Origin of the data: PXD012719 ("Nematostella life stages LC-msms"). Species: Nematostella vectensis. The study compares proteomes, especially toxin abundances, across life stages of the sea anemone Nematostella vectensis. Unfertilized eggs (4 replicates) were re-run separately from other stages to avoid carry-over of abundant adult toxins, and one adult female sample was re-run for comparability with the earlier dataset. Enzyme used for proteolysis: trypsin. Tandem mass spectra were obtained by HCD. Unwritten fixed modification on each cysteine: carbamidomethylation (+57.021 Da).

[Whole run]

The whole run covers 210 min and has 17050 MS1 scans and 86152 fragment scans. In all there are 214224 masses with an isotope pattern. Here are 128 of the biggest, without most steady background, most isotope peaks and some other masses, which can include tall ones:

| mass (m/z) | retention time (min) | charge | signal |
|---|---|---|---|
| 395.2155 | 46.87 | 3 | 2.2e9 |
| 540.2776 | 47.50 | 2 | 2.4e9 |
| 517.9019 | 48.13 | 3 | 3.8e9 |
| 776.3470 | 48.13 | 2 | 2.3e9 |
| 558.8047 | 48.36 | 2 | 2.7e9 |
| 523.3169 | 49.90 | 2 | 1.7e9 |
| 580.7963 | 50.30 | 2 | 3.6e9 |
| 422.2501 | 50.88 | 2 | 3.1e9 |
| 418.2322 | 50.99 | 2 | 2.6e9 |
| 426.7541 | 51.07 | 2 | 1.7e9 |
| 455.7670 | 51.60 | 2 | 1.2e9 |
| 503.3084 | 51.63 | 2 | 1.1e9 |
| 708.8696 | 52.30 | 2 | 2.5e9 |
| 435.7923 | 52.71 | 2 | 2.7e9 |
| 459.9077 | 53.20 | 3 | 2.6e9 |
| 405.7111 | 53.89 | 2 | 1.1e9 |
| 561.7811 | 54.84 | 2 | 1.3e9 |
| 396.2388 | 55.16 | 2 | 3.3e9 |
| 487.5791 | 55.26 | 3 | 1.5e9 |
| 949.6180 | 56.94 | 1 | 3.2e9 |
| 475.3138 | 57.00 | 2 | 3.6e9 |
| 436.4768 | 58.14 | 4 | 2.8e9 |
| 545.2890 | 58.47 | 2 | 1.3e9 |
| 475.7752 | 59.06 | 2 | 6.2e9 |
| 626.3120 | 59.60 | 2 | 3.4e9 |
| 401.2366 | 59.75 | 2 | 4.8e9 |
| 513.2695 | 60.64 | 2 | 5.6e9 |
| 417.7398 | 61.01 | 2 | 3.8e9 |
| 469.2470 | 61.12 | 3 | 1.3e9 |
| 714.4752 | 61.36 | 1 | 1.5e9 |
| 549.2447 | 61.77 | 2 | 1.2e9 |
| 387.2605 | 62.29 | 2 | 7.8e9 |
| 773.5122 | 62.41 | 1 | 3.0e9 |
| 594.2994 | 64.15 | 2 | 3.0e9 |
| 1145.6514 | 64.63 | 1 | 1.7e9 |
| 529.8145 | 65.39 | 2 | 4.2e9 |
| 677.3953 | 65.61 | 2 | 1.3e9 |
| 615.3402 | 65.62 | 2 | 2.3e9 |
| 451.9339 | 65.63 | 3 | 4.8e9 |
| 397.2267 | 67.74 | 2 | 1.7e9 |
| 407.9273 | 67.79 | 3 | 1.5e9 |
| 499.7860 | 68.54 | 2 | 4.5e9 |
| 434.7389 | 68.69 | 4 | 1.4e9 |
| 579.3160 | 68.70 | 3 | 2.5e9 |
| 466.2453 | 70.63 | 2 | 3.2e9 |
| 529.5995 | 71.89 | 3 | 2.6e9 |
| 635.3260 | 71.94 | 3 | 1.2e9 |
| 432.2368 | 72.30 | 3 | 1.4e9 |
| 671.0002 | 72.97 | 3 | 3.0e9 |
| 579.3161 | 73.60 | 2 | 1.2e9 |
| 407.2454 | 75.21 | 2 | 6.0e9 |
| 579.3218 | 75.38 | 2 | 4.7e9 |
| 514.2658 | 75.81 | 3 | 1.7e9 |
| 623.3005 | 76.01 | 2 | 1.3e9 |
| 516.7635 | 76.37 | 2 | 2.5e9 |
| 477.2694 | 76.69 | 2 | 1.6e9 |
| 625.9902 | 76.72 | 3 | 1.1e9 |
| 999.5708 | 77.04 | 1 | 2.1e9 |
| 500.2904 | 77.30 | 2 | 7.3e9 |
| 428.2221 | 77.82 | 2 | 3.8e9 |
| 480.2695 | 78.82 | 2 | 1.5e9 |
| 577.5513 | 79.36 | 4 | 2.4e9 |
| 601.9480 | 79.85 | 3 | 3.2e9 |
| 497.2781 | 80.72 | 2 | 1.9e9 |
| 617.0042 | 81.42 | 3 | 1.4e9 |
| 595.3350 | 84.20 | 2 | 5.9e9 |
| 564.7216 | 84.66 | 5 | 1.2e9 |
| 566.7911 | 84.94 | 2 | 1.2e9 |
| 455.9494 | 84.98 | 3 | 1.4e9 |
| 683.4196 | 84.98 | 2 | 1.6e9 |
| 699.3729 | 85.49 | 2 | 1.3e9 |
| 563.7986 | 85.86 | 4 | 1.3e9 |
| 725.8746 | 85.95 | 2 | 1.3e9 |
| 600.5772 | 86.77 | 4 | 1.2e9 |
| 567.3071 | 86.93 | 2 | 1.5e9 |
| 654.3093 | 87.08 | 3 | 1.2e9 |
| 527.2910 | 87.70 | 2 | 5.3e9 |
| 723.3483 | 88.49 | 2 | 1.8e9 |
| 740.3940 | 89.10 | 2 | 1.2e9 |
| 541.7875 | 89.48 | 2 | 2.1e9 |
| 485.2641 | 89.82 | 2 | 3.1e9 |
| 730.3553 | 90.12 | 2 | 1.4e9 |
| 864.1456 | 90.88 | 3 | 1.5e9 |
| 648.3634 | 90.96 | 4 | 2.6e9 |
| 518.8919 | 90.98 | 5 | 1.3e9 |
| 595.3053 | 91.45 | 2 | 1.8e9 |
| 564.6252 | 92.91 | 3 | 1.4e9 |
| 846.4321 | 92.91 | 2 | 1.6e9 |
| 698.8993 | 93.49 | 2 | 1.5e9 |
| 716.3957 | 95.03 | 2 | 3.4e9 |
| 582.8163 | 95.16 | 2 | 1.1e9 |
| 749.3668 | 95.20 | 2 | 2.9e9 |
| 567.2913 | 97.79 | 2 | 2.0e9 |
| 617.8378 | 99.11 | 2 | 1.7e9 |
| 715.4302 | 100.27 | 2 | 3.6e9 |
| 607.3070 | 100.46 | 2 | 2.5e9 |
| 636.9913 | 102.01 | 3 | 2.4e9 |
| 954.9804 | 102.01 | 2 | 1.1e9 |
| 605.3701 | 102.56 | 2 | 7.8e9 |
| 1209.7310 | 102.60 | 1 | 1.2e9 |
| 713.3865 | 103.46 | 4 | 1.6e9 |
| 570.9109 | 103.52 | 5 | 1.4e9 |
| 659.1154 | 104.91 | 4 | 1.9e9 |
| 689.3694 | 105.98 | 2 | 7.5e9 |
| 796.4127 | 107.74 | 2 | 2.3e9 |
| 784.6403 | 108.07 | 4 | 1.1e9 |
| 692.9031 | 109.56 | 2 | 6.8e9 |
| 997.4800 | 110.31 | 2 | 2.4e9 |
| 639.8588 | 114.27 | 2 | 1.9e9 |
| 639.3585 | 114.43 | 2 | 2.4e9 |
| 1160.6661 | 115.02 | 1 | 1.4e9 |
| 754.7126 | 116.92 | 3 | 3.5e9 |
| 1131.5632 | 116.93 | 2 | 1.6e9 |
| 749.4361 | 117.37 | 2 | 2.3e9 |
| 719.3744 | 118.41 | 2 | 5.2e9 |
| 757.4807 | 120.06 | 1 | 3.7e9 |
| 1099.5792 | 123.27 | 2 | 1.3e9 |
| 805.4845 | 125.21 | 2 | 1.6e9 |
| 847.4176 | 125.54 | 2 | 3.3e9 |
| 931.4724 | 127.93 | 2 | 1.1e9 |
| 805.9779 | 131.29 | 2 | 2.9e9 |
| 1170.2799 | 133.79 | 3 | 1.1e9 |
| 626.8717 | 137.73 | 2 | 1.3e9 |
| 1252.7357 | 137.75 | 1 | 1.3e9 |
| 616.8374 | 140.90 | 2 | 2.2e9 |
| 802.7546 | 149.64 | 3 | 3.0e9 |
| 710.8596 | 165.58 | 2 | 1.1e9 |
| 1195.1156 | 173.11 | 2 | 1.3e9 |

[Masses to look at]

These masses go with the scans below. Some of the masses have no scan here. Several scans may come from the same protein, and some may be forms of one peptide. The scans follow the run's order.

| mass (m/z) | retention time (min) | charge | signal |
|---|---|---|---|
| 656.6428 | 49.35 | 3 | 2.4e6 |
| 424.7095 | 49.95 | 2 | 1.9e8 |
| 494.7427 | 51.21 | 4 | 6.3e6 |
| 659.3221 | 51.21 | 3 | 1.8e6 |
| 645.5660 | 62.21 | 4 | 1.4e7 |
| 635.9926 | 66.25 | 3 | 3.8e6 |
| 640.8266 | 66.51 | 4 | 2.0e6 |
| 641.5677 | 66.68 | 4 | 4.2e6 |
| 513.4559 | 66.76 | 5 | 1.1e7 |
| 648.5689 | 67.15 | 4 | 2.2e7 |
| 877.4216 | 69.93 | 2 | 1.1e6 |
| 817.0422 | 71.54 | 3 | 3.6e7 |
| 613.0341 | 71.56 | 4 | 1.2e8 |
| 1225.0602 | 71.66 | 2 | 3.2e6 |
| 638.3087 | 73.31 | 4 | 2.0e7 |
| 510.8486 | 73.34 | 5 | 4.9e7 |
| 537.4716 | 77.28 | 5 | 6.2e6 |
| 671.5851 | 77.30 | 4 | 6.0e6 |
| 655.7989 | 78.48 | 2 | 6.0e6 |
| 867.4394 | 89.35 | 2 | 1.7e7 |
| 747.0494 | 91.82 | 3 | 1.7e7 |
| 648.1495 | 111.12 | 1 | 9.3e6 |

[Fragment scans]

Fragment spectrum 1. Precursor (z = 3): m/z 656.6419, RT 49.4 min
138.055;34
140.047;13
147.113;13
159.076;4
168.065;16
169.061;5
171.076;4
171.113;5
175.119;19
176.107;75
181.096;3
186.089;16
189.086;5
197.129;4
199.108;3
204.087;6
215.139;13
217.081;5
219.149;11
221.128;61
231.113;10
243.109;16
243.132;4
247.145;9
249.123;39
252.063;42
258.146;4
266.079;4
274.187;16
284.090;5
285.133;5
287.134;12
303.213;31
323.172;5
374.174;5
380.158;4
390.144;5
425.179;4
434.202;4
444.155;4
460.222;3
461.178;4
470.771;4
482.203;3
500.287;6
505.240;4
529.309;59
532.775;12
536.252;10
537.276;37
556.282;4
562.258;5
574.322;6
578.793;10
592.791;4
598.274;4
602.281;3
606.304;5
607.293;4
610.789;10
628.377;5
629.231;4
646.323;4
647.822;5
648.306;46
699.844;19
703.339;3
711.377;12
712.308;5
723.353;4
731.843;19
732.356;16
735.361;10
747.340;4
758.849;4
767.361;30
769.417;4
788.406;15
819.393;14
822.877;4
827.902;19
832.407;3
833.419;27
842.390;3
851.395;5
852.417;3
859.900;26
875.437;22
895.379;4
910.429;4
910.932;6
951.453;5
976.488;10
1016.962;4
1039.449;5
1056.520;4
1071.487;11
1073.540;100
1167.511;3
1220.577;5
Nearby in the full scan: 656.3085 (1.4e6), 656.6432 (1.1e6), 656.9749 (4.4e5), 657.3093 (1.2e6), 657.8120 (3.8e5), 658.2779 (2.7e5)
Proposed sequence: FTGQAGNAM[+15.9949]PTSCVPEKR picked at isotope +1, confident
From: a variant or close relative of UMOD/GP2/OIT3-like D8C domain-containing protein (NEMVEDRAFT_v1g200164, A7RPI2)
Matched peaks:
- int(TG), 159.08
- int(TS-H2O), 171.08
- int(PT-CO), 171.11
- y1, 175.12
- int(PT-H2O), 181.10
- int(GQ), 186.09
- int(TS), 189.09
- int(VP), 197.13
- int(PT), 199.11
- a2, 221.13
- b2-H2O, 231.11
- int(AGN), 243.11
- b2, 249.12
- int(EK), 258.15
- int(TGQ), 287.13
- y2, 303.21
- int(GNAM[+15.9949]), 390.14
- b4, 434.20
- b5, 505.24
- y4, 529.31
- y9^2+, 537.28
- b6, 562.26
- y10-CH4SO^2+, 578.79
- y10-NH3^2+, 602.28
- y10^2+, 610.79
- y5, 628.38
- y13-CH4SO^2+, 699.84
- y12^2+, 703.34
- y13^2+, 731.84
- y14-CH4SO^2+, 735.36
- b8, 747.34
- y14-NH3^2+, 758.85
- y14^2+, 767.36
- y6, 788.41
- y15-NH3^2+, 822.88
- y16-CH4SO^2+, 827.90
- y16-NH3^2+, 851.40
- y16^2+, 859.90
- y7, 875.44
- y17^2+, 910.43
- y17^2+ isotope, 910.93
- y8, 976.49
- y9-NH3, 1056.52
- y9, 1073.54
- y10, 1220.58

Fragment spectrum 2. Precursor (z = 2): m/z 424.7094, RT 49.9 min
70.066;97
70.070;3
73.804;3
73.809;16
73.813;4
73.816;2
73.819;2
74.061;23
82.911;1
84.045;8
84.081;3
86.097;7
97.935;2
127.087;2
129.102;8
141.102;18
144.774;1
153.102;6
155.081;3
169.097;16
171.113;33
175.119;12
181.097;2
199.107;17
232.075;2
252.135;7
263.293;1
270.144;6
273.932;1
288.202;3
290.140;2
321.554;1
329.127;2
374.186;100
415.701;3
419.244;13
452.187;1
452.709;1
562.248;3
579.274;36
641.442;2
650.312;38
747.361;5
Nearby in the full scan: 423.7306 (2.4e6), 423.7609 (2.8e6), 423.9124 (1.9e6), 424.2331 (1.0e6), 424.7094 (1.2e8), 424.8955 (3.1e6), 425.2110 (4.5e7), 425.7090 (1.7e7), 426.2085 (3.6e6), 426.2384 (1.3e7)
Proposed sequence: TPACMLR, confident
From: a variant or close relative of UMOD/GP2/OIT3-like D8C domain-containing protein (NEMVEDRAFT_v1g200164, A7RPI2)
Matched peaks:
- Imm-P, 70.07
- a1, 74.06
- Imm-L/I, 86.10
- int(PA-CO), 141.10
- int(PA), 169.10
- a2, 171.11
- y1, 175.12
- b2-H2O, 181.10
- b2, 199.11
- int(AC), 232.08
- b3-H2O, 252.14
- b3, 270.14
- y2, 288.20
- y4^2+, 290.14
- int(PAC), 329.13
- y6^2+, 374.19
- p-H2O^2+, 415.70
- y3, 419.24
- y4-NH3, 562.25
- y4, 579.27
- y5, 650.31
- y6, 747.36

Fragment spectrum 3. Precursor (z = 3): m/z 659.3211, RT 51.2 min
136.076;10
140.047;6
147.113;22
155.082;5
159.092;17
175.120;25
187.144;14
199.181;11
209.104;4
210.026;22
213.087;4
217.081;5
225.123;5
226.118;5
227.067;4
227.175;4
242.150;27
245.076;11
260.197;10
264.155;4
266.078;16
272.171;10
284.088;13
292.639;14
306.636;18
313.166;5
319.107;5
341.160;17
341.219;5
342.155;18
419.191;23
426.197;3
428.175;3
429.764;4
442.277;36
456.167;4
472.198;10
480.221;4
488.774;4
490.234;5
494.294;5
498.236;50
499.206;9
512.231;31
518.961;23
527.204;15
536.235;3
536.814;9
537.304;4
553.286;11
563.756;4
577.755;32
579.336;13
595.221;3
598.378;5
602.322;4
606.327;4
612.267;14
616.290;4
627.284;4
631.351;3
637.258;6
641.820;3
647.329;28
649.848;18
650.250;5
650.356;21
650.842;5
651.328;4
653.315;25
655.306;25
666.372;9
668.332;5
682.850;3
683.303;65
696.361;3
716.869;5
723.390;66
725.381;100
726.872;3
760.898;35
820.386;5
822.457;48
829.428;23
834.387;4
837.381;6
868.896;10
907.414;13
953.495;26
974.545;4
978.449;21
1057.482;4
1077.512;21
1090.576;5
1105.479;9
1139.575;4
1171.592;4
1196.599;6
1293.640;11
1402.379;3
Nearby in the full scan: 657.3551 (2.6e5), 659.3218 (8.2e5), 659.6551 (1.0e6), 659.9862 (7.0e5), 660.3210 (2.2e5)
Proposed sequence: RCGTHAPGWMVGSHPGLR, confident
From: a variant or close relative of UMOD/GP2/OIT3-like D8C domain-containing protein (NEMVEDRAFT_v1g200164, A7RPI2)
Matched peaks:
- Imm-W, 159.09
- y1, 175.12
- int(APG), 226.12
- b5^2+, 306.64
- int(CGT), 319.11
- int(PGW), 341.16
- b6^2+, 342.16
- b8^2+, 419.19
- y4, 442.28
- int(CGTH), 456.17
- int(PGWM), 472.20
- b9^2+, 512.23
- b10^2+, 577.76
- y5, 579.34
- b5, 612.27
- b11^2+, 627.28
- y12^2+, 647.33
- p-H2O^3+, 653.32
- a6, 655.31
- y6, 666.37
- y13^2+, 682.85
- b6, 683.30
- y7, 723.39
- y8, 822.46
- b8, 837.38
- y9, 953.50
- y10, 1139.58
- y11, 1196.60
- y12, 1293.64

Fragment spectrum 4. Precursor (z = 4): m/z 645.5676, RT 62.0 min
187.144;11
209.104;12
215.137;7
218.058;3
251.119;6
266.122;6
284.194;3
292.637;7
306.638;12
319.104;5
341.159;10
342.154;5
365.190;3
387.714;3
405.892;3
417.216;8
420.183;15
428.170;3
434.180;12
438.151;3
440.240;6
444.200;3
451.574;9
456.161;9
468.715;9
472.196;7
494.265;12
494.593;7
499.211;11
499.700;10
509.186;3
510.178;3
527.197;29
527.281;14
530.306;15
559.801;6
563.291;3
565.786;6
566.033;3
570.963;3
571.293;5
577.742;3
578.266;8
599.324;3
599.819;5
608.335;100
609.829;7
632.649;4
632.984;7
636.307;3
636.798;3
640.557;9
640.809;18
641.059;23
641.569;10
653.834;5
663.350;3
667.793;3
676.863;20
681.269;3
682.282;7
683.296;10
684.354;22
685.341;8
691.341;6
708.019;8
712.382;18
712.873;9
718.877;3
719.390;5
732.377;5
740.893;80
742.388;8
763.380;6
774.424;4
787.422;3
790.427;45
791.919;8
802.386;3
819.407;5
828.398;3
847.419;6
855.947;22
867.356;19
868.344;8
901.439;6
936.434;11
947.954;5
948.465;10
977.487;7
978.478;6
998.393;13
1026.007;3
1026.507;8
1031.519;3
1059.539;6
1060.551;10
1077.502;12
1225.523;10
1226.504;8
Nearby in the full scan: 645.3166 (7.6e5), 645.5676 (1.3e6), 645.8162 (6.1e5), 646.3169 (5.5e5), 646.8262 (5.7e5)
Proposed sequence: CGTHAPGWMVGAHPTLAQGM[+15.9949]VTRK, fairly confident
From: a variant or close relative of UMOD/GP2/OIT3-like D8C domain-containing protein (NEMVEDRAFT_v1g200164, A7RPI2)
Matched peaks:
- b2, 218.06
- b3, 319.10
- a4, 428.17
- b8^2+, 434.18
- b4-H2O, 438.15
- b4, 456.16
- b9^2+, 499.70
- b5-H2O, 509.19
- b5, 527.20
- b11^2+, 577.74
- p-H2O^4+, 641.06
- b7, 681.27
- b16-H2O^2+, 828.40
- b8, 867.36
- y18^2+, 978.48
- b9, 998.39
- b12, 1225.52

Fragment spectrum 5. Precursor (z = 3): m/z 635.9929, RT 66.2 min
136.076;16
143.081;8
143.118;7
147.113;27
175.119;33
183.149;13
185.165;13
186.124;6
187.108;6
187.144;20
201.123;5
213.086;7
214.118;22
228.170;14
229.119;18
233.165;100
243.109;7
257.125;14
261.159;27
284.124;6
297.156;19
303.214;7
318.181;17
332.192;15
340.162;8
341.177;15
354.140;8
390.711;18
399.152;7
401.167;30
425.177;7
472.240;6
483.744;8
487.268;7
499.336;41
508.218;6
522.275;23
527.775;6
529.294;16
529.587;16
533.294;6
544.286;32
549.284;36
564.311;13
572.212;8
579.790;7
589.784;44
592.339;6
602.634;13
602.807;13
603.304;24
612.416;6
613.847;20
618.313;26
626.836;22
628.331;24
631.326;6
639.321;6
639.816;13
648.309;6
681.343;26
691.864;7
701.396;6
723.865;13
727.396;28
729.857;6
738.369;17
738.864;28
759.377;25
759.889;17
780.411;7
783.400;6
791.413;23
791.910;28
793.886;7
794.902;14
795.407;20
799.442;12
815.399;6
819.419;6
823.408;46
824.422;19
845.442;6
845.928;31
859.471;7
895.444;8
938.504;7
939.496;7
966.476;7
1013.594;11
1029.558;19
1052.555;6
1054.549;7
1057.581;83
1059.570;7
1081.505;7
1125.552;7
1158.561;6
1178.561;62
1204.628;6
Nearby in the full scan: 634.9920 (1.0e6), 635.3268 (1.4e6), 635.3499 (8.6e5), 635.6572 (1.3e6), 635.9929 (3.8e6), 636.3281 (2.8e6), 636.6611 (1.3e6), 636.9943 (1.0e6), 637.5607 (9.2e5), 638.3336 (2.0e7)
Proposed sequence: FLGAAGNAM[+15.9949]PTSCIPVKR, confident
From: a variant or close relative of UMOD/GP2/OIT3-like D8C domain-containing protein (NEMVEDRAFT_v1g200164, A7RPI2)
Matched peaks:
- y1, 175.12
- a2, 233.17
- int(AGN), 243.11
- int(GAAG), 257.13
- b2, 261.16
- y2, 303.21
- b3, 318.18
- y4, 499.34
- y9^2+, 529.29
- y10^2+, 602.81
- y5, 612.42
- b7, 631.33
- y13-CH4SO^2+, 691.86
- y13^2+, 723.87
- y14^2+, 759.38
- y16-CH4SO^2+, 791.41
- y16-CH4SO^2+ isotope, 791.91
- y15^2+, 794.90
- y15^2+ isotope, 795.41
- y16^2+, 823.41
- y7, 859.47
- y9, 1057.58
- y10, 1204.63

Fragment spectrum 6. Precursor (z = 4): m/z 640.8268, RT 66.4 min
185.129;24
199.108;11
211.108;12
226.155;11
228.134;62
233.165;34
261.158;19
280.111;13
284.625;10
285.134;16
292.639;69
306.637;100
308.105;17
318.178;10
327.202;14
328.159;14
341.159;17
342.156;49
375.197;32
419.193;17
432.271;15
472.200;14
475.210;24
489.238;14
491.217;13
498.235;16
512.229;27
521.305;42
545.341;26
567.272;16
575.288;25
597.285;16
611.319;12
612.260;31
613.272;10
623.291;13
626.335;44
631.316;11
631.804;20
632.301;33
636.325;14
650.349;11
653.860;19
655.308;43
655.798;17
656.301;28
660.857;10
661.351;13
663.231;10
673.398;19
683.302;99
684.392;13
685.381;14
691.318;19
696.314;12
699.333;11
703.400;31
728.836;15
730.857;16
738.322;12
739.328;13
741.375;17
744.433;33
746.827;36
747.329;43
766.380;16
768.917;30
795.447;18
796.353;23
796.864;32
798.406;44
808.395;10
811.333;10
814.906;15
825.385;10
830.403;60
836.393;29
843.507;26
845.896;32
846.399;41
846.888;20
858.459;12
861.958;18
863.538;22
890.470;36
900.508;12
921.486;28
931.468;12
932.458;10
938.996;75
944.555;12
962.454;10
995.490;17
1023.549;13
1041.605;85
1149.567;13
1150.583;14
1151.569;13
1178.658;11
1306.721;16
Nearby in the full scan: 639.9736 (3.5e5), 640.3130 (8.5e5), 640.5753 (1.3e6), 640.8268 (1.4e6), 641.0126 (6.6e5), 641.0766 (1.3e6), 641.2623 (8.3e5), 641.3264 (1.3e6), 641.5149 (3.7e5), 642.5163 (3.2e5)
Proposed sequence: RCGTHAPGWMVGAHPTVAQGLVTR picked at isotope +1, leaning; RCGTHAPGWMVGAHPTVAQGIVTR picked at isotope +1, doubtful
I/L variants: identical fragment masses.
From: a variant or close relative of UMOD/GP2/OIT3-like D8C domain-containing protein (NEMVEDRAFT_v1g200164, A7RPI2)
Matched peaks for the leading candidate:
- int(VGA), 228.13
- b5^2+, 306.64
- int(PGW), 341.16
- b6^2+, 342.16
- b8^2+, 419.19
- int(PGWM), 472.20
- b4, 475.21
- b9^2+, 512.23
- y10^2+, 521.31
- y5, 545.34
- b5, 612.26
- y18^3+, 626.34
- p-NH3^4+, 636.33
- y13^2+, 653.86
- a6, 655.31
- b12^2+, 655.80
- b12^2+ isotope, 656.30
- y6, 673.40
- b6, 683.30
- b13^2+, 691.32
- y14^2+, 703.40
- y7, 744.43
- y15^2+, 768.92
- y8, 843.51
- y16^2+, 861.96
- y17^2+, 890.47
- y18^2+, 939.00
- y9, 944.56
- y10, 1041.61
- y11, 1178.66
- y13, 1306.72

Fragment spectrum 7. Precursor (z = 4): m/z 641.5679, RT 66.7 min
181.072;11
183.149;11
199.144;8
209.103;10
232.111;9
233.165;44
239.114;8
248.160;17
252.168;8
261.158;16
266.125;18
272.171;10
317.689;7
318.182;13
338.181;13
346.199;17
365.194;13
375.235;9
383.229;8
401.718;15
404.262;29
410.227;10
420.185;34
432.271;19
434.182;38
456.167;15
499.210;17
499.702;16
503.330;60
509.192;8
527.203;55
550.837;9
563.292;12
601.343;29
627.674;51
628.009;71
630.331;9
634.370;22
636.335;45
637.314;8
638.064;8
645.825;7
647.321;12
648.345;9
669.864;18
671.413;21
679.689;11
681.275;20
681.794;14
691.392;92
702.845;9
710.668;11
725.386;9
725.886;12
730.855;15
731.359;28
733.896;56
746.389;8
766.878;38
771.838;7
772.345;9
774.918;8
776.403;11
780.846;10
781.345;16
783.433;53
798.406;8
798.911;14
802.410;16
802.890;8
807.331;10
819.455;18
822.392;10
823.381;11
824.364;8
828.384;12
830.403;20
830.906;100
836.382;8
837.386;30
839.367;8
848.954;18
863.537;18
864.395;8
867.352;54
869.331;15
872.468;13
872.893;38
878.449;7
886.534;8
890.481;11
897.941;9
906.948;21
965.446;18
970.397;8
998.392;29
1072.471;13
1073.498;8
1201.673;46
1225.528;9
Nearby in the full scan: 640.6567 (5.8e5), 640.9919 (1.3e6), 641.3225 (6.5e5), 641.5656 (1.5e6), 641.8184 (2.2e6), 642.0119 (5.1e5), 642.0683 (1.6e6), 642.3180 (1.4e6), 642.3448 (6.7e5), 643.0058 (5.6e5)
Against scan 4, the neutral mass is about 16.00 Da lighter. The peaks in common include that scan's b4, b5, b7, b8, b8^2+, b9, b9^2+ and b12.
Proposed sequence: CGTHAPGWMVGAHPTLAQGMVTRK, confident
From: a variant or close relative of UMOD/GP2/OIT3-like D8C domain-containing protein (NEMVEDRAFT_v1g200164, A7RPI2)
Matched peaks:
- int(HA), 209.10
- int(TH), 239.11
- y4^2+, 252.17
- int(GAH), 266.13
- y5^2+, 317.69
- y6^2+, 346.20
- int(VGAH), 365.19
- int(PTLA), 383.23
- y7-NH3^2+, 401.72
- y3, 404.26
- y7^2+, 410.23
- b8^2+, 434.18
- b4, 456.17
- a5, 499.21
- b9^2+, 499.70
- y4, 503.33
- b5-H2O, 509.19
- b5, 527.20
- y11^2+, 601.34
- y5, 634.37
- p-NH3^4+, 637.31
- y12^2+, 669.86
- y19^3+, 679.69
- b7, 681.28
- b13^2+, 681.79
- y6, 691.39
- y14-NH3^2+, 725.39
- y14-NH3^2+ isotope, 725.89
- y14^2+, 733.90
- b15-H2O^2+, 771.84
- b15-H2O^2+ isotope, 772.35
- y15-NH3^2+, 774.92
- b15^2+, 780.85
- b15^2+ isotope, 781.35
- y15^2+, 783.43
- y7, 819.46
- b16-H2O^2+, 828.38
- b16^2+, 837.39
- a8, 839.37
- y16^2+, 848.95
- b8, 867.35
- y8-H2O, 872.47
- y8, 890.48
- b19^2+, 965.45
- a9, 970.40
- b9, 998.39
- y11, 1201.67
- b12, 1225.53

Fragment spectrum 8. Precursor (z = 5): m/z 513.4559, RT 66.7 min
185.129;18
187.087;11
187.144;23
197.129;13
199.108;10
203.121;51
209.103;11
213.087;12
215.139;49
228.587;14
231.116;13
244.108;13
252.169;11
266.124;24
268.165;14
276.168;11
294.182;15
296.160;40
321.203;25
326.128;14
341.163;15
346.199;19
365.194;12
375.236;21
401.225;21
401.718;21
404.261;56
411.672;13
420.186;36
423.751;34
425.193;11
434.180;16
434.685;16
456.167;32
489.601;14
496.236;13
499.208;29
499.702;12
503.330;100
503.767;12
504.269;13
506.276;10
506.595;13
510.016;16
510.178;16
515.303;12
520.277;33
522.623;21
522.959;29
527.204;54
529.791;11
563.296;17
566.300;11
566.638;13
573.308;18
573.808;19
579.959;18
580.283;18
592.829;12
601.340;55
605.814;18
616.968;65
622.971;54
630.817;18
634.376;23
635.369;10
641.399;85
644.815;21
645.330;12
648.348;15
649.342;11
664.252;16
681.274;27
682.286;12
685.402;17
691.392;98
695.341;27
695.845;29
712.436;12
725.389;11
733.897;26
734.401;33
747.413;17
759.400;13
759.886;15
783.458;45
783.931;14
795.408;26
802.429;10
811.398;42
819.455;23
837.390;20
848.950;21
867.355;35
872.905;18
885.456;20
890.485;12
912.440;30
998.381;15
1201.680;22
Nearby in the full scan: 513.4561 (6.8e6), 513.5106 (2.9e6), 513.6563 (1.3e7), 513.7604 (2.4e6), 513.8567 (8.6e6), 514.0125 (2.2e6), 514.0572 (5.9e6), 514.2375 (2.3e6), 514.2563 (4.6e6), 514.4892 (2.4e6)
Same neutral mass as scan 7, in a different charge state and at about the same time. Recurring here: that scan's y6, y6^2+, y7, y8, y11, y11^2+, y14^2+ and y16^2+.
Proposed sequence: CGTHAPGWMVGAHPTLAQGMVTRK, confident
From: a variant or close relative of UMOD/GP2/OIT3-like D8C domain-containing protein (NEMVEDRAFT_v1g200164, A7RPI2)
Matched peaks:
- b4^2+, 228.59
- y4^2+, 252.17
- int(GAH), 266.12
- int(PGW), 341.16
- y6^2+, 346.20
- int(VGAH), 365.19
- y11^3+, 401.23
- y7-NH3^2+, 401.72
- y3, 404.26
- b8^2+, 434.18
- b8^2+ isotope, 434.69
- b4, 456.17
- y14^3+, 489.60
- a5, 499.21
- b9^2+, 499.70
- y4, 503.33
- y15^3+, 522.62
- y15^3+ isotope, 522.96
- b5, 527.20
- y16^3+, 566.30
- y16^3+ isotope, 566.64
- y11-NH3^2+, 592.83
- y11^2+, 601.34
- y5, 634.38
- b7, 681.27
- y6, 691.39
- y14-NH3^2+, 725.39
- y14^2+, 733.90
- y14^2+ isotope, 734.40
- y7-NH3, 802.43
- y7, 819.46
- b16^2+, 837.39
- y16^2+, 848.95
- b8, 867.36
- b17^2+, 872.91
- y8, 890.49
- y11, 1201.68

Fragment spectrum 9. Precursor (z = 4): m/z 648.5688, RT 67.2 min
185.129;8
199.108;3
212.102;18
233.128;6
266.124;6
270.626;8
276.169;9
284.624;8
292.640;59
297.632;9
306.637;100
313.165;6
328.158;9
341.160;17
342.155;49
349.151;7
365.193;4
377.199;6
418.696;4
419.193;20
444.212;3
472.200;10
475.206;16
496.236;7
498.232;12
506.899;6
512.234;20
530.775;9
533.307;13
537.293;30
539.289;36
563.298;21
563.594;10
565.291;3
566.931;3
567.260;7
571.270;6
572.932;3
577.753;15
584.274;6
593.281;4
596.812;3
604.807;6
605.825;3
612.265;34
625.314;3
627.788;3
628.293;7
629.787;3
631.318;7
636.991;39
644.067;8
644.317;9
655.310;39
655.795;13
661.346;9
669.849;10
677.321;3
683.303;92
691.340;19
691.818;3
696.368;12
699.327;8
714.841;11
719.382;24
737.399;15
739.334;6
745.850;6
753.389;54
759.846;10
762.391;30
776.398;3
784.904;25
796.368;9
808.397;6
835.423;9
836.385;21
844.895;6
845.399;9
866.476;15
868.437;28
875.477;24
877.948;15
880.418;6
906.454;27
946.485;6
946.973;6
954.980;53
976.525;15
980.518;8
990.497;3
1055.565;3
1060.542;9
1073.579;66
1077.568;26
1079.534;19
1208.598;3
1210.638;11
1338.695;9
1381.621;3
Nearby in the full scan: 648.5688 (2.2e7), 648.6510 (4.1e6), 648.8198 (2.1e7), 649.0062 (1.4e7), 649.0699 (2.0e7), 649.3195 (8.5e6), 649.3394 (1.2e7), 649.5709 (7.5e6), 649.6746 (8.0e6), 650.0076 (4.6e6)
Proposed sequence: RCGTHAPGWMVGAHPTLAQGMVTR, confident
From: a variant or close relative of UMOD/GP2/OIT3-like D8C domain-containing protein (NEMVEDRAFT_v1g200164, A7RPI2)
Matched peaks:
- int(LA), 185.13
- int(PT), 199.11
- int(GAH), 266.12
- y2, 276.17
- b5-H2O^2+, 297.63
- b5^2+, 306.64
- int(PGW), 341.16
- b6^2+, 342.16
- int(VGAH), 365.19
- b8^2+, 419.19
- int(PGWM), 472.20
- b4, 475.21
- b14^3+, 506.90
- b9^2+, 512.23
- y10^2+, 537.29
- y5, 563.30
- int(PGWMV), 571.27
- b16^3+, 572.93
- b10^2+, 577.75
- a5, 584.27
- y11-H2O^2+, 596.81
- y11^2+, 605.83
- b5, 612.27
- int(PGWMVG), 628.29
- y18^3+, 636.99
- p-H2O^4+, 644.07
- p-NH3^4+, 644.32
- a6, 655.31
- b12^2+, 655.80
- y13^2+, 669.85
- b6, 683.30
- y14^2+, 719.38
- b14^2+, 759.85
- y7, 762.39
- y15-NH3^2+, 776.40
- y15^2+, 784.90
- y8, 875.48
- y16^2+, 877.95
- y17^2+, 906.45
- y18^2+, 954.98
- y9, 976.53
- y19^2+, 990.50
- y10-H2O, 1055.57
- y10, 1073.58
- y11, 1210.64
- y13, 1338.70
- b13, 1381.62

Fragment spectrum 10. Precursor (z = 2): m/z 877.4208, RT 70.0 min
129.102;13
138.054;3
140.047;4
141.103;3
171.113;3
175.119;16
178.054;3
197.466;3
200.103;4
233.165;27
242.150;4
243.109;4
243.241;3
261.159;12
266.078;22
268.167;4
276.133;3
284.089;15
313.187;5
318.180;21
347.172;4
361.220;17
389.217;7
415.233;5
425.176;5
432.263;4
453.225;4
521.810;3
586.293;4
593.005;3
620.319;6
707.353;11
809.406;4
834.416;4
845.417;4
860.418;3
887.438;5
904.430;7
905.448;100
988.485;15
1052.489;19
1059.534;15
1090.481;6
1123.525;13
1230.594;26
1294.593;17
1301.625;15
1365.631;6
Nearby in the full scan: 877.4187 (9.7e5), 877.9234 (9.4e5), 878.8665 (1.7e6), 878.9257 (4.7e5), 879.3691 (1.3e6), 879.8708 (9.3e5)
Proposed sequence: FLGAAGNAM[+15.9949]PTSCVSVR, confident
From: a variant or close relative of UMOD/GP2/OIT3-like D8C domain-containing protein (NEMVEDRAFT_v1g200164, A7RPI2)
Matched peaks:
- int(LG), 171.11
- y1, 175.12
- int(GAA), 200.10
- a2, 233.17
- int(LGA), 242.15
- int(AGN), 243.11
- b2, 261.16
- int(LGAA), 313.19
- b3, 318.18
- y3, 361.22
- b4, 389.22
- y8^2+, 453.23
- y5, 620.32
- y6, 707.35
- y8-H2O, 887.44
- y8, 905.45
- y9-CH4SO, 988.49
- y9, 1052.49
- y10, 1123.53
- y12-CH4SO, 1230.59
- y12, 1294.59
- y13-CH4SO, 1301.63
- y13, 1365.63

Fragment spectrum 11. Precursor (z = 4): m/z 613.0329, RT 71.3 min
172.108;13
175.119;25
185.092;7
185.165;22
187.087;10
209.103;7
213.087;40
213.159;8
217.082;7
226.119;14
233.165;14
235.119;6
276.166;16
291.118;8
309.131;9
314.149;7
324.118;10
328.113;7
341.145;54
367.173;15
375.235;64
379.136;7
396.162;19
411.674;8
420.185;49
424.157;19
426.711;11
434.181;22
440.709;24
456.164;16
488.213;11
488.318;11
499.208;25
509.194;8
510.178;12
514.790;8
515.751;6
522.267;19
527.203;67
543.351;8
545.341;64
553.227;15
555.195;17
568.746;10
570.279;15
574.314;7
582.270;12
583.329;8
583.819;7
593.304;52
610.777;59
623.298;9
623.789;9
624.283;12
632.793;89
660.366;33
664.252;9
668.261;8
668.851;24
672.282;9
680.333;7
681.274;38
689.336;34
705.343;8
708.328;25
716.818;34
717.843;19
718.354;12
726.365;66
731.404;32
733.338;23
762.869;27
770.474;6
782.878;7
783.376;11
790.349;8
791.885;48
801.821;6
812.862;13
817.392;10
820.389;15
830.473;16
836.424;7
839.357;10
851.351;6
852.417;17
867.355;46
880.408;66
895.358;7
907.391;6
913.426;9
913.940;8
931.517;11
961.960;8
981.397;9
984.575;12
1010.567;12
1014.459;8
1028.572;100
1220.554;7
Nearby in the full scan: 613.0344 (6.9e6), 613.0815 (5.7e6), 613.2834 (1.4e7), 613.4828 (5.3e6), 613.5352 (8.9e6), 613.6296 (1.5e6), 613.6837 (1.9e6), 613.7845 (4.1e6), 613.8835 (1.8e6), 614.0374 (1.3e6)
Proposed sequence: CGTHAPGWMDGNHPTVADGIVTR, confident
From: a variant or close relative of UMOD/GP2/OIT3-like D8C domain-containing protein (NEMVEDRAFT_v1g200164, A7RPI2)
Matched peaks:
- y1, 175.12
- int(IV-CO), 185.17
- int(HA), 209.10
- int(IV), 213.16
- int(APG), 226.12
- int(HP), 235.12
- y2, 276.17
- int(GNH), 309.13
- b7^2+, 341.15
- int(GTHA), 367.17
- y3, 375.24
- int(DGNH), 424.16
- b8^2+, 434.18
- b4, 456.16
- y4, 488.32
- a5, 499.21
- b5-H2O, 509.19
- y10^2+, 514.79
- b5, 527.20
- y5, 545.34
- y11-H2O^2+, 574.31
- y6, 660.37
- y13^2+, 668.85
- b7, 681.27
- y14^2+, 726.37
- y7, 731.40
- y15-H2O^2+, 782.88
- y15-NH3^2+, 783.38
- y15^2+, 791.89
- b15-NH3^2+, 801.82
- y8, 830.47
- a8, 839.36
- b16-NH3^2+, 851.35
- b8, 867.36
- y17^2+, 913.43
- y9, 931.52
- y18^2+, 961.96
- b19^2+, 981.40
- y10-H2O, 1010.57
- y10, 1028.57

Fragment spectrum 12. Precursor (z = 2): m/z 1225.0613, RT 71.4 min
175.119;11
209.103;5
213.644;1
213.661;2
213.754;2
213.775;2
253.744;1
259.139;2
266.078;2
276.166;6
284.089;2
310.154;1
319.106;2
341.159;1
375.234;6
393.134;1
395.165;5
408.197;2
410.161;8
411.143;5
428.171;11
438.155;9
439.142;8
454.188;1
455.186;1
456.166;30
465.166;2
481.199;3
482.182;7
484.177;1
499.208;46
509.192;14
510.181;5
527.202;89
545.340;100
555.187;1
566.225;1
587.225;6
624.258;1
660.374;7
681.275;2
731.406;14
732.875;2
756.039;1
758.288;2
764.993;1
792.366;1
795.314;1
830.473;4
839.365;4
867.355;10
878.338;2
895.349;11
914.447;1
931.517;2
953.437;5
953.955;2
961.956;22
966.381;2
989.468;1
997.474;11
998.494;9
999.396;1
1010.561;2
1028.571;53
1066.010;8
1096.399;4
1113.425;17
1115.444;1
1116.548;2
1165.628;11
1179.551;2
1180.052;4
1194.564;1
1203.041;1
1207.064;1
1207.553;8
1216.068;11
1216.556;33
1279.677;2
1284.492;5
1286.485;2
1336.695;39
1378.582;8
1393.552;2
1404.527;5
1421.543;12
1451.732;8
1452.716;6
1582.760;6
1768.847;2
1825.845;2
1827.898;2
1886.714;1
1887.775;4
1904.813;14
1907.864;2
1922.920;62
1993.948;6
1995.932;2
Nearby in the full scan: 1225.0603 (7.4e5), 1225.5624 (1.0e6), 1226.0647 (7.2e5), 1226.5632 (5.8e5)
The same neutral mass as scan 11, in a different charge state and at about the same time. Shared peaks include scan 11's y3, y5, y6, y7, y8, y9, y10 and y18^2+.
Proposed sequence: CGTHAPGWMDGNHPTVADGIVTR, confident
From: a variant or close relative of UMOD/GP2/OIT3-like D8C domain-containing protein (NEMVEDRAFT_v1g200164, A7RPI2)
Matched peaks:
- y1, 175.12
- int(HA), 209.10
- y2-NH3, 259.14
- y2, 276.17
- b3, 319.11
- int(PGW), 341.16
- y3, 375.23
- a4, 428.17
- b4-H2O, 438.16
- b4, 456.17
- a5, 499.21
- b5-H2O, 509.19
- b5, 527.20
- y5, 545.34
- int(PGWMD), 587.23
- b6, 624.26
- y6, 660.37
- b7, 681.28
- y7, 731.41
- y8, 830.47
- a8, 839.37
- b8, 867.36
- y9, 931.52
- y18-NH3^2+, 953.44
- y18^2+, 961.96
- y19^2+, 997.47
- y10-H2O, 1010.56
- y10, 1028.57
- y20^2+, 1066.01
- b10, 1113.43
- y21^2+, 1116.55
- y11, 1165.63
- p-H2O^2+, 1216.07
- p-NH3^2+, 1216.56
- y12, 1279.68
- b12, 1284.49
- y13, 1336.70
- a13, 1393.55
- b13-NH3, 1404.53
- b13, 1421.54
- y14, 1451.73
- y15, 1582.76
- y16, 1768.85
- y17, 1825.85
- b18-NH3, 1887.78
- y18, 1922.92
- y19, 1993.95

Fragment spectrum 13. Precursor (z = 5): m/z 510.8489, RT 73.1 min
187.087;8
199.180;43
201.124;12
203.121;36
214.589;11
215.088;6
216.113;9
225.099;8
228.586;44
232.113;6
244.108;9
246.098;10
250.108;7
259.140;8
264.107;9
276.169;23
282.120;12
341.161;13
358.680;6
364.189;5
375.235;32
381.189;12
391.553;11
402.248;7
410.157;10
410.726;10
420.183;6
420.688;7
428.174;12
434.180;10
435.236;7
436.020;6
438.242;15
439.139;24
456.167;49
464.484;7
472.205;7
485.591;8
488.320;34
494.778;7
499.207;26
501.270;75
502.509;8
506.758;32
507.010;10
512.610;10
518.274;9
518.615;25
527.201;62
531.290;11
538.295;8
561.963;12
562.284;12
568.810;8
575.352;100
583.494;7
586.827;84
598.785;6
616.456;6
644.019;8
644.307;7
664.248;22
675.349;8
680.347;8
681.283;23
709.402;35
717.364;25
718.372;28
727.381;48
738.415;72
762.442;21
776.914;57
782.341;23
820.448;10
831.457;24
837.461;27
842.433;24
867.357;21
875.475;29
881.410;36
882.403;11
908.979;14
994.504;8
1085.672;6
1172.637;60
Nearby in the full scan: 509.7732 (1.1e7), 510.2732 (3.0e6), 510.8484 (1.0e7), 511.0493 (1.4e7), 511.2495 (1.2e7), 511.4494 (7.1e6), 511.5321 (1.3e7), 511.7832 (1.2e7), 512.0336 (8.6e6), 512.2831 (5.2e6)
Proposed sequence: CGTHAPGWMVGSHPSLHYSLVTR, confident
From: a variant or close relative of UMOD/GP2/OIT3-like D8C domain-containing protein (NEMVEDRAFT_v1g200164, A7RPI2)
Matched peaks:
- int(SL), 201.12
- int(GW-CO), 216.11
- int(SH), 225.10
- b4^2+, 228.59
- int(GW), 244.11
- y2-NH3, 259.14
- b5^2+, 264.11
- y2, 276.17
- int(GSH), 282.12
- int(PGW), 341.16
- int(YSL), 364.19
- y3, 375.24
- int(VGSH), 381.19
- y10^3+, 391.55
- a4, 428.17
- b8^2+, 434.18
- int(HPSL), 435.24
- y7^2+, 438.24
- b4, 456.17
- int(PGWM), 472.21
- y4, 488.32
- y8^2+, 494.78
- a5, 499.21
- y14^3+, 518.27
- b5, 527.20
- y9^2+, 538.30
- y15^3+, 561.96
- y5, 575.35
- y10^2+, 586.83
- y18^3+, 675.35
- b7, 681.28
- y13-H2O^2+, 718.37
- y13^2+, 727.38
- y6, 738.42
- y14^2+, 776.91
- y15^2+, 842.43
- b8, 867.36
- y7, 875.48
- y10, 1172.64

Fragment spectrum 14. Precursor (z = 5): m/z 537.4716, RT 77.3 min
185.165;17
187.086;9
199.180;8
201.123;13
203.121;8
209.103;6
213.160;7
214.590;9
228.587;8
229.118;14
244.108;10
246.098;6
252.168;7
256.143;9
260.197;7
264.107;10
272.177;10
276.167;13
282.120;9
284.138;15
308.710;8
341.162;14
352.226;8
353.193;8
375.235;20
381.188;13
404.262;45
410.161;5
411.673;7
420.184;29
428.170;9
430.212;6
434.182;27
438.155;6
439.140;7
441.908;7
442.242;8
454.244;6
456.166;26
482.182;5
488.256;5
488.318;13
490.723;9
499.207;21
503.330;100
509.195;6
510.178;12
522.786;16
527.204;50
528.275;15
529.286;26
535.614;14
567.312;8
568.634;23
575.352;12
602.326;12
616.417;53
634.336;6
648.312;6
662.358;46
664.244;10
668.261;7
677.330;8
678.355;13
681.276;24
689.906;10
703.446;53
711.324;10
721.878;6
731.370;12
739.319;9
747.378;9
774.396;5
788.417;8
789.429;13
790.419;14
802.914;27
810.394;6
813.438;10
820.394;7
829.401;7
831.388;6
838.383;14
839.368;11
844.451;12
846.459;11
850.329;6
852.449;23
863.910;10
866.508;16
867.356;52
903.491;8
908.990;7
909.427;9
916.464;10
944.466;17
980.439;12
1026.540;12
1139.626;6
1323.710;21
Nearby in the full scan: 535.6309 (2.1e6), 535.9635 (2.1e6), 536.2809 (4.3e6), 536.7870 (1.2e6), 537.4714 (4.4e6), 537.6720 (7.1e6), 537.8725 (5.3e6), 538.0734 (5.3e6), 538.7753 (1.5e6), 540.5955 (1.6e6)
Proposed sequence: CGTHAPGWIVGSHPSLCYSLVTRK, confident
From: a variant or close relative of UMOD/GP2/OIT3-like D8C domain-containing protein (NEMVEDRAFT_v1g200164, A7RPI2)
Matched peaks:
- int(IV-CO), 185.17
- int(SL), 201.12
- int(HA), 209.10
- int(IV), 213.16
- b4^2+, 228.59
- int(GW), 244.11
- y4^2+, 252.17
- b5^2+, 264.11
- int(GSH), 282.12
- y5^2+, 308.71
- int(PGW), 341.16
- y6^2+, 352.23
- int(VGSH), 381.19
- y3, 404.26
- a4, 428.17
- b8^2+, 434.18
- b4-H2O, 438.16
- y11^3+, 441.91
- y11^3+ isotope, 442.24
- int(PGWI), 454.24
- b4, 456.17
- b9^2+, 490.72
- a5, 499.21
- y4, 503.33
- b5-H2O, 509.20
- b5, 527.20
- y14^3+, 535.61
- y15^3+, 568.63
- y5, 616.42
- y11^2+, 662.36
- b7, 681.28
- y6, 703.45
- y12-H2O^2+, 721.88
- y13^2+, 774.40
- y14^2+, 802.91
- b16-H2O^2+, 820.39
- b16^2+, 829.40
- y15^2+, 852.45
- y7, 866.51
- b8, 867.36
- y16^2+, 908.99
- b9, 980.44
- y8, 1026.54
- y9, 1139.63
- y11, 1323.71

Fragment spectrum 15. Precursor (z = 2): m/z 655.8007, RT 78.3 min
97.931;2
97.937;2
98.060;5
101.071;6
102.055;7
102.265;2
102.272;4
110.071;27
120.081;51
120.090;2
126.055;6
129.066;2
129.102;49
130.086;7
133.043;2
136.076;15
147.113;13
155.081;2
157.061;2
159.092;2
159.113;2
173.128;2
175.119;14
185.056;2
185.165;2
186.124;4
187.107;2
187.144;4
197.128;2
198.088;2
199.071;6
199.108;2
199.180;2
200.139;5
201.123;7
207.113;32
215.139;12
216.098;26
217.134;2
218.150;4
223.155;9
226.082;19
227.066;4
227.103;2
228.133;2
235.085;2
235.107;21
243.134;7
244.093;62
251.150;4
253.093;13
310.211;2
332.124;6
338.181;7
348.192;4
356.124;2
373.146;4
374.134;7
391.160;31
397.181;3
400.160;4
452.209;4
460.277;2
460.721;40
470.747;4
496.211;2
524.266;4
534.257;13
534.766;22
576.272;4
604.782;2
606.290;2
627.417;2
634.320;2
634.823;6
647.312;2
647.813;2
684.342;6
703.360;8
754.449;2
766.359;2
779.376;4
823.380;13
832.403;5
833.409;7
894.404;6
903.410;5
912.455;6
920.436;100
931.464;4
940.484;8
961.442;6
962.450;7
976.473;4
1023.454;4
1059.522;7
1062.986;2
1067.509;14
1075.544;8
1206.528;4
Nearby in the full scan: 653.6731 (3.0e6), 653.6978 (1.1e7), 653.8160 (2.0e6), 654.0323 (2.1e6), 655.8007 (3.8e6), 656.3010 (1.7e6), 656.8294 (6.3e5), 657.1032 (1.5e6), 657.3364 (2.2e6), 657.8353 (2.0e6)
Proposed sequence: NEFPGNQWYR, confident
From: a variant or close relative of UMOD/GP2/OIT3-like D8C domain-containing protein (NEMVEDRAFT_v1g200164, A7RPI2)
Matched peaks:
- Imm-Q, 101.07
- Imm-E, 102.06
- Imm-F, 120.08
- Imm-Y, 136.08
- int(PG), 155.08
- Imm-W, 159.09
- y1, 175.12
- a2, 216.10
- b2-H2O, 226.08
- b2-NH3, 227.07
- b2, 244.09
- y2, 338.18
- b3-H2O, 373.15
- b3-NH3, 374.13
- b3, 391.16
- int(PGNQ), 397.18
- y7-NH3^2+, 452.21
- y7^2+, 460.72
- y3, 524.27
- y8^2+, 534.26
- y5, 766.36
- y6, 823.38
- y7-NH3, 903.41
- y7, 920.44
- y8, 1067.51

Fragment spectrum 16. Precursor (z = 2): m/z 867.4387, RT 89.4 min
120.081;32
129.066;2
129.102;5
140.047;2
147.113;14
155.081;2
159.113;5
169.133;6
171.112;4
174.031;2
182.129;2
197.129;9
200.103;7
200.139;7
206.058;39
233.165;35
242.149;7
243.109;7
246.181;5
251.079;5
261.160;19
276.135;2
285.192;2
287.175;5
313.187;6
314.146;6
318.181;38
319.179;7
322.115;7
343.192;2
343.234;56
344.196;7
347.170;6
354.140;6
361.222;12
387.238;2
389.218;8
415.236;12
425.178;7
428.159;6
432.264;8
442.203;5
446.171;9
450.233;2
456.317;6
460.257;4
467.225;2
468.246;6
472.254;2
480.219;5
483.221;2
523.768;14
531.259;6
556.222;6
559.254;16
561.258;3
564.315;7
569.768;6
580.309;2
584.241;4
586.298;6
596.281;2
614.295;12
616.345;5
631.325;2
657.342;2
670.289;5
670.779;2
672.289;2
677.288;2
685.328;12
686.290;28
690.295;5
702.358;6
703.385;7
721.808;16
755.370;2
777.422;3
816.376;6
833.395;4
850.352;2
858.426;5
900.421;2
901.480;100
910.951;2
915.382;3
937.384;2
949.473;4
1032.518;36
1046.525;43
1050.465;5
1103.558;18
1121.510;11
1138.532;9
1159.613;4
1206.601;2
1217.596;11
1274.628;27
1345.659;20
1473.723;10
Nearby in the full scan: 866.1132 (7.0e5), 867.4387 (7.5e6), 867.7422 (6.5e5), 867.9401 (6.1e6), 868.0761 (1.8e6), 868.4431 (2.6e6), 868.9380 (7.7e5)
Compared with scan 5, this peptide measures about 172.09 Da lighter. Shared peaks include that scan's b2, b3 and b7. Moved by the same mass: that scan's y10 to 1032.52 (y9 here).
Proposed sequence: FLGAAGNAMPTSCIPVK, confident
From: a variant or close relative of UMOD/GP2/OIT3-like D8C domain-containing protein (NEMVEDRAFT_v1g200164, A7RPI2)
Matched peaks:
- Imm-F, 120.08
- int(GA), 129.07
- y1-H2O, 129.10
- y1, 147.11
- int(PV-CO), 169.13
- int(LG), 171.11
- int(PV), 197.13
- int(GAA), 200.10
- a2, 233.17
- int(LGA), 242.15
- int(AGN), 243.11
- y2, 246.18
- b2, 261.16
- int(LGAA), 313.19
- int(AAGN), 314.15
- b3, 318.18
- y3, 343.23
- a4, 361.22
- b4, 389.22
- int(PTSC), 446.17
- y4, 456.32
- b5, 460.26
- int(PTSCI), 559.25
- b7-NH3, 614.30
- y5, 616.35
- b7, 631.33
- b8-NH3, 685.33
- b8, 702.36
- y6, 703.39
- b9-NH3, 816.38
- b9, 833.40
- p-H2O^2+, 858.43
- y8, 901.48
- y9, 1032.52
- y10, 1103.56
- y11, 1217.60
- y12, 1274.63
- y13, 1345.66
- y15, 1473.72

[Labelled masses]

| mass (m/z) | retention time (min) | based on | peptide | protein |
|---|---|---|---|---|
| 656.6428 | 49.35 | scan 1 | FTGQAGNAM[+15.9949]PTSCVPEKR picked at isotope +1 | a variant or close relative of UMOD/GP2/OIT3-like D8C domain-containing protein (A7RPI2) |
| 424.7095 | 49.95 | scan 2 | TPACMLR | a variant or close relative of UMOD/GP2/OIT3-like D8C domain-containing protein (A7RPI2) |
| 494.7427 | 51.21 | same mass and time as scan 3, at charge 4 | RCGTHAPGWMVGSHPGLR | a variant or close relative of UMOD/GP2/OIT3-like D8C domain-containing protein (A7RPI2) |
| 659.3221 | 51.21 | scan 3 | RCGTHAPGWMVGSHPGLR | a variant or close relative of UMOD/GP2/OIT3-like D8C domain-containing protein (A7RPI2) |
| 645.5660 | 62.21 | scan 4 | CGTHAPGWMVGAHPTLAQGM[+15.9949]VTRK | a variant or close relative of UMOD/GP2/OIT3-like D8C domain-containing protein (A7RPI2) |
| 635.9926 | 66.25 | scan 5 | FLGAAGNAM[+15.9949]PTSCIPVKR | a variant or close relative of UMOD/GP2/OIT3-like D8C domain-containing protein (A7RPI2) |
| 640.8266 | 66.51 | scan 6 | RCGTHAPGWMVGAHPTVAQGLVTR picked at isotope +1 (I or L uncertain) | a variant or close relative of UMOD/GP2/OIT3-like D8C domain-containing protein (A7RPI2) |
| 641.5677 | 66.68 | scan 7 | CGTHAPGWMVGAHPTLAQGMVTRK | a variant or close relative of UMOD/GP2/OIT3-like D8C domain-containing protein (A7RPI2) |
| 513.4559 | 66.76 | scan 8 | CGTHAPGWMVGAHPTLAQGMVTRK | a variant or close relative of UMOD/GP2/OIT3-like D8C domain-containing protein (A7RPI2) |
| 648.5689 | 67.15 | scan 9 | RCGTHAPGWMVGAHPTLAQGMVTR | a variant or close relative of UMOD/GP2/OIT3-like D8C domain-containing protein (A7RPI2) |
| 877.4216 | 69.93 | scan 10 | FLGAAGNAM[+15.9949]PTSCVSVR | a variant or close relative of UMOD/GP2/OIT3-like D8C domain-containing protein (A7RPI2) |
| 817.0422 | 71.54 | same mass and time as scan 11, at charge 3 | CGTHAPGWMDGNHPTVADGIVTR | a variant or close relative of UMOD/GP2/OIT3-like D8C domain-containing protein (A7RPI2) |
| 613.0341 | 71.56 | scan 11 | CGTHAPGWMDGNHPTVADGIVTR | a variant or close relative of UMOD/GP2/OIT3-like D8C domain-containing protein (A7RPI2) |
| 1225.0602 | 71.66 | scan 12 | CGTHAPGWMDGNHPTVADGIVTR | a variant or close relative of UMOD/GP2/OIT3-like D8C domain-containing protein (A7RPI2) |
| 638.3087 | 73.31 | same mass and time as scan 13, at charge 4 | CGTHAPGWMVGSHPSLHYSLVTR | a variant or close relative of UMOD/GP2/OIT3-like D8C domain-containing protein (A7RPI2) |
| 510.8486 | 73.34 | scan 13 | CGTHAPGWMVGSHPSLHYSLVTR | a variant or close relative of UMOD/GP2/OIT3-like D8C domain-containing protein (A7RPI2) |
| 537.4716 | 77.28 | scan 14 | CGTHAPGWIVGSHPSLCYSLVTRK | a variant or close relative of UMOD/GP2/OIT3-like D8C domain-containing protein (A7RPI2) |
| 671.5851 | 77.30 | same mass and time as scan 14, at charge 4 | CGTHAPGWIVGSHPSLCYSLVTRK | a variant or close relative of UMOD/GP2/OIT3-like D8C domain-containing protein (A7RPI2) |
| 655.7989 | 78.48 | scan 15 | NEFPGNQWYR | a variant or close relative of UMOD/GP2/OIT3-like D8C domain-containing protein (A7RPI2) |
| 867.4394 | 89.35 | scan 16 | FLGAAGNAMPTSCIPVK | a variant or close relative of UMOD/GP2/OIT3-like D8C domain-containing protein (A7RPI2) |
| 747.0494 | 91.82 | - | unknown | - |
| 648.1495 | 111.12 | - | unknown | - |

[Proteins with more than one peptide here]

- Scans 1, 2, 3, 4, 5, 6, 7, 8, 9, 10, 11, 12, 13, 14, 15 and 16: 13 peptides of UMOD/GP2/OIT3-like D8C domain-containing protein (NEMVEDRAFT_v1g200164, A7RPI2) or of its close relatives.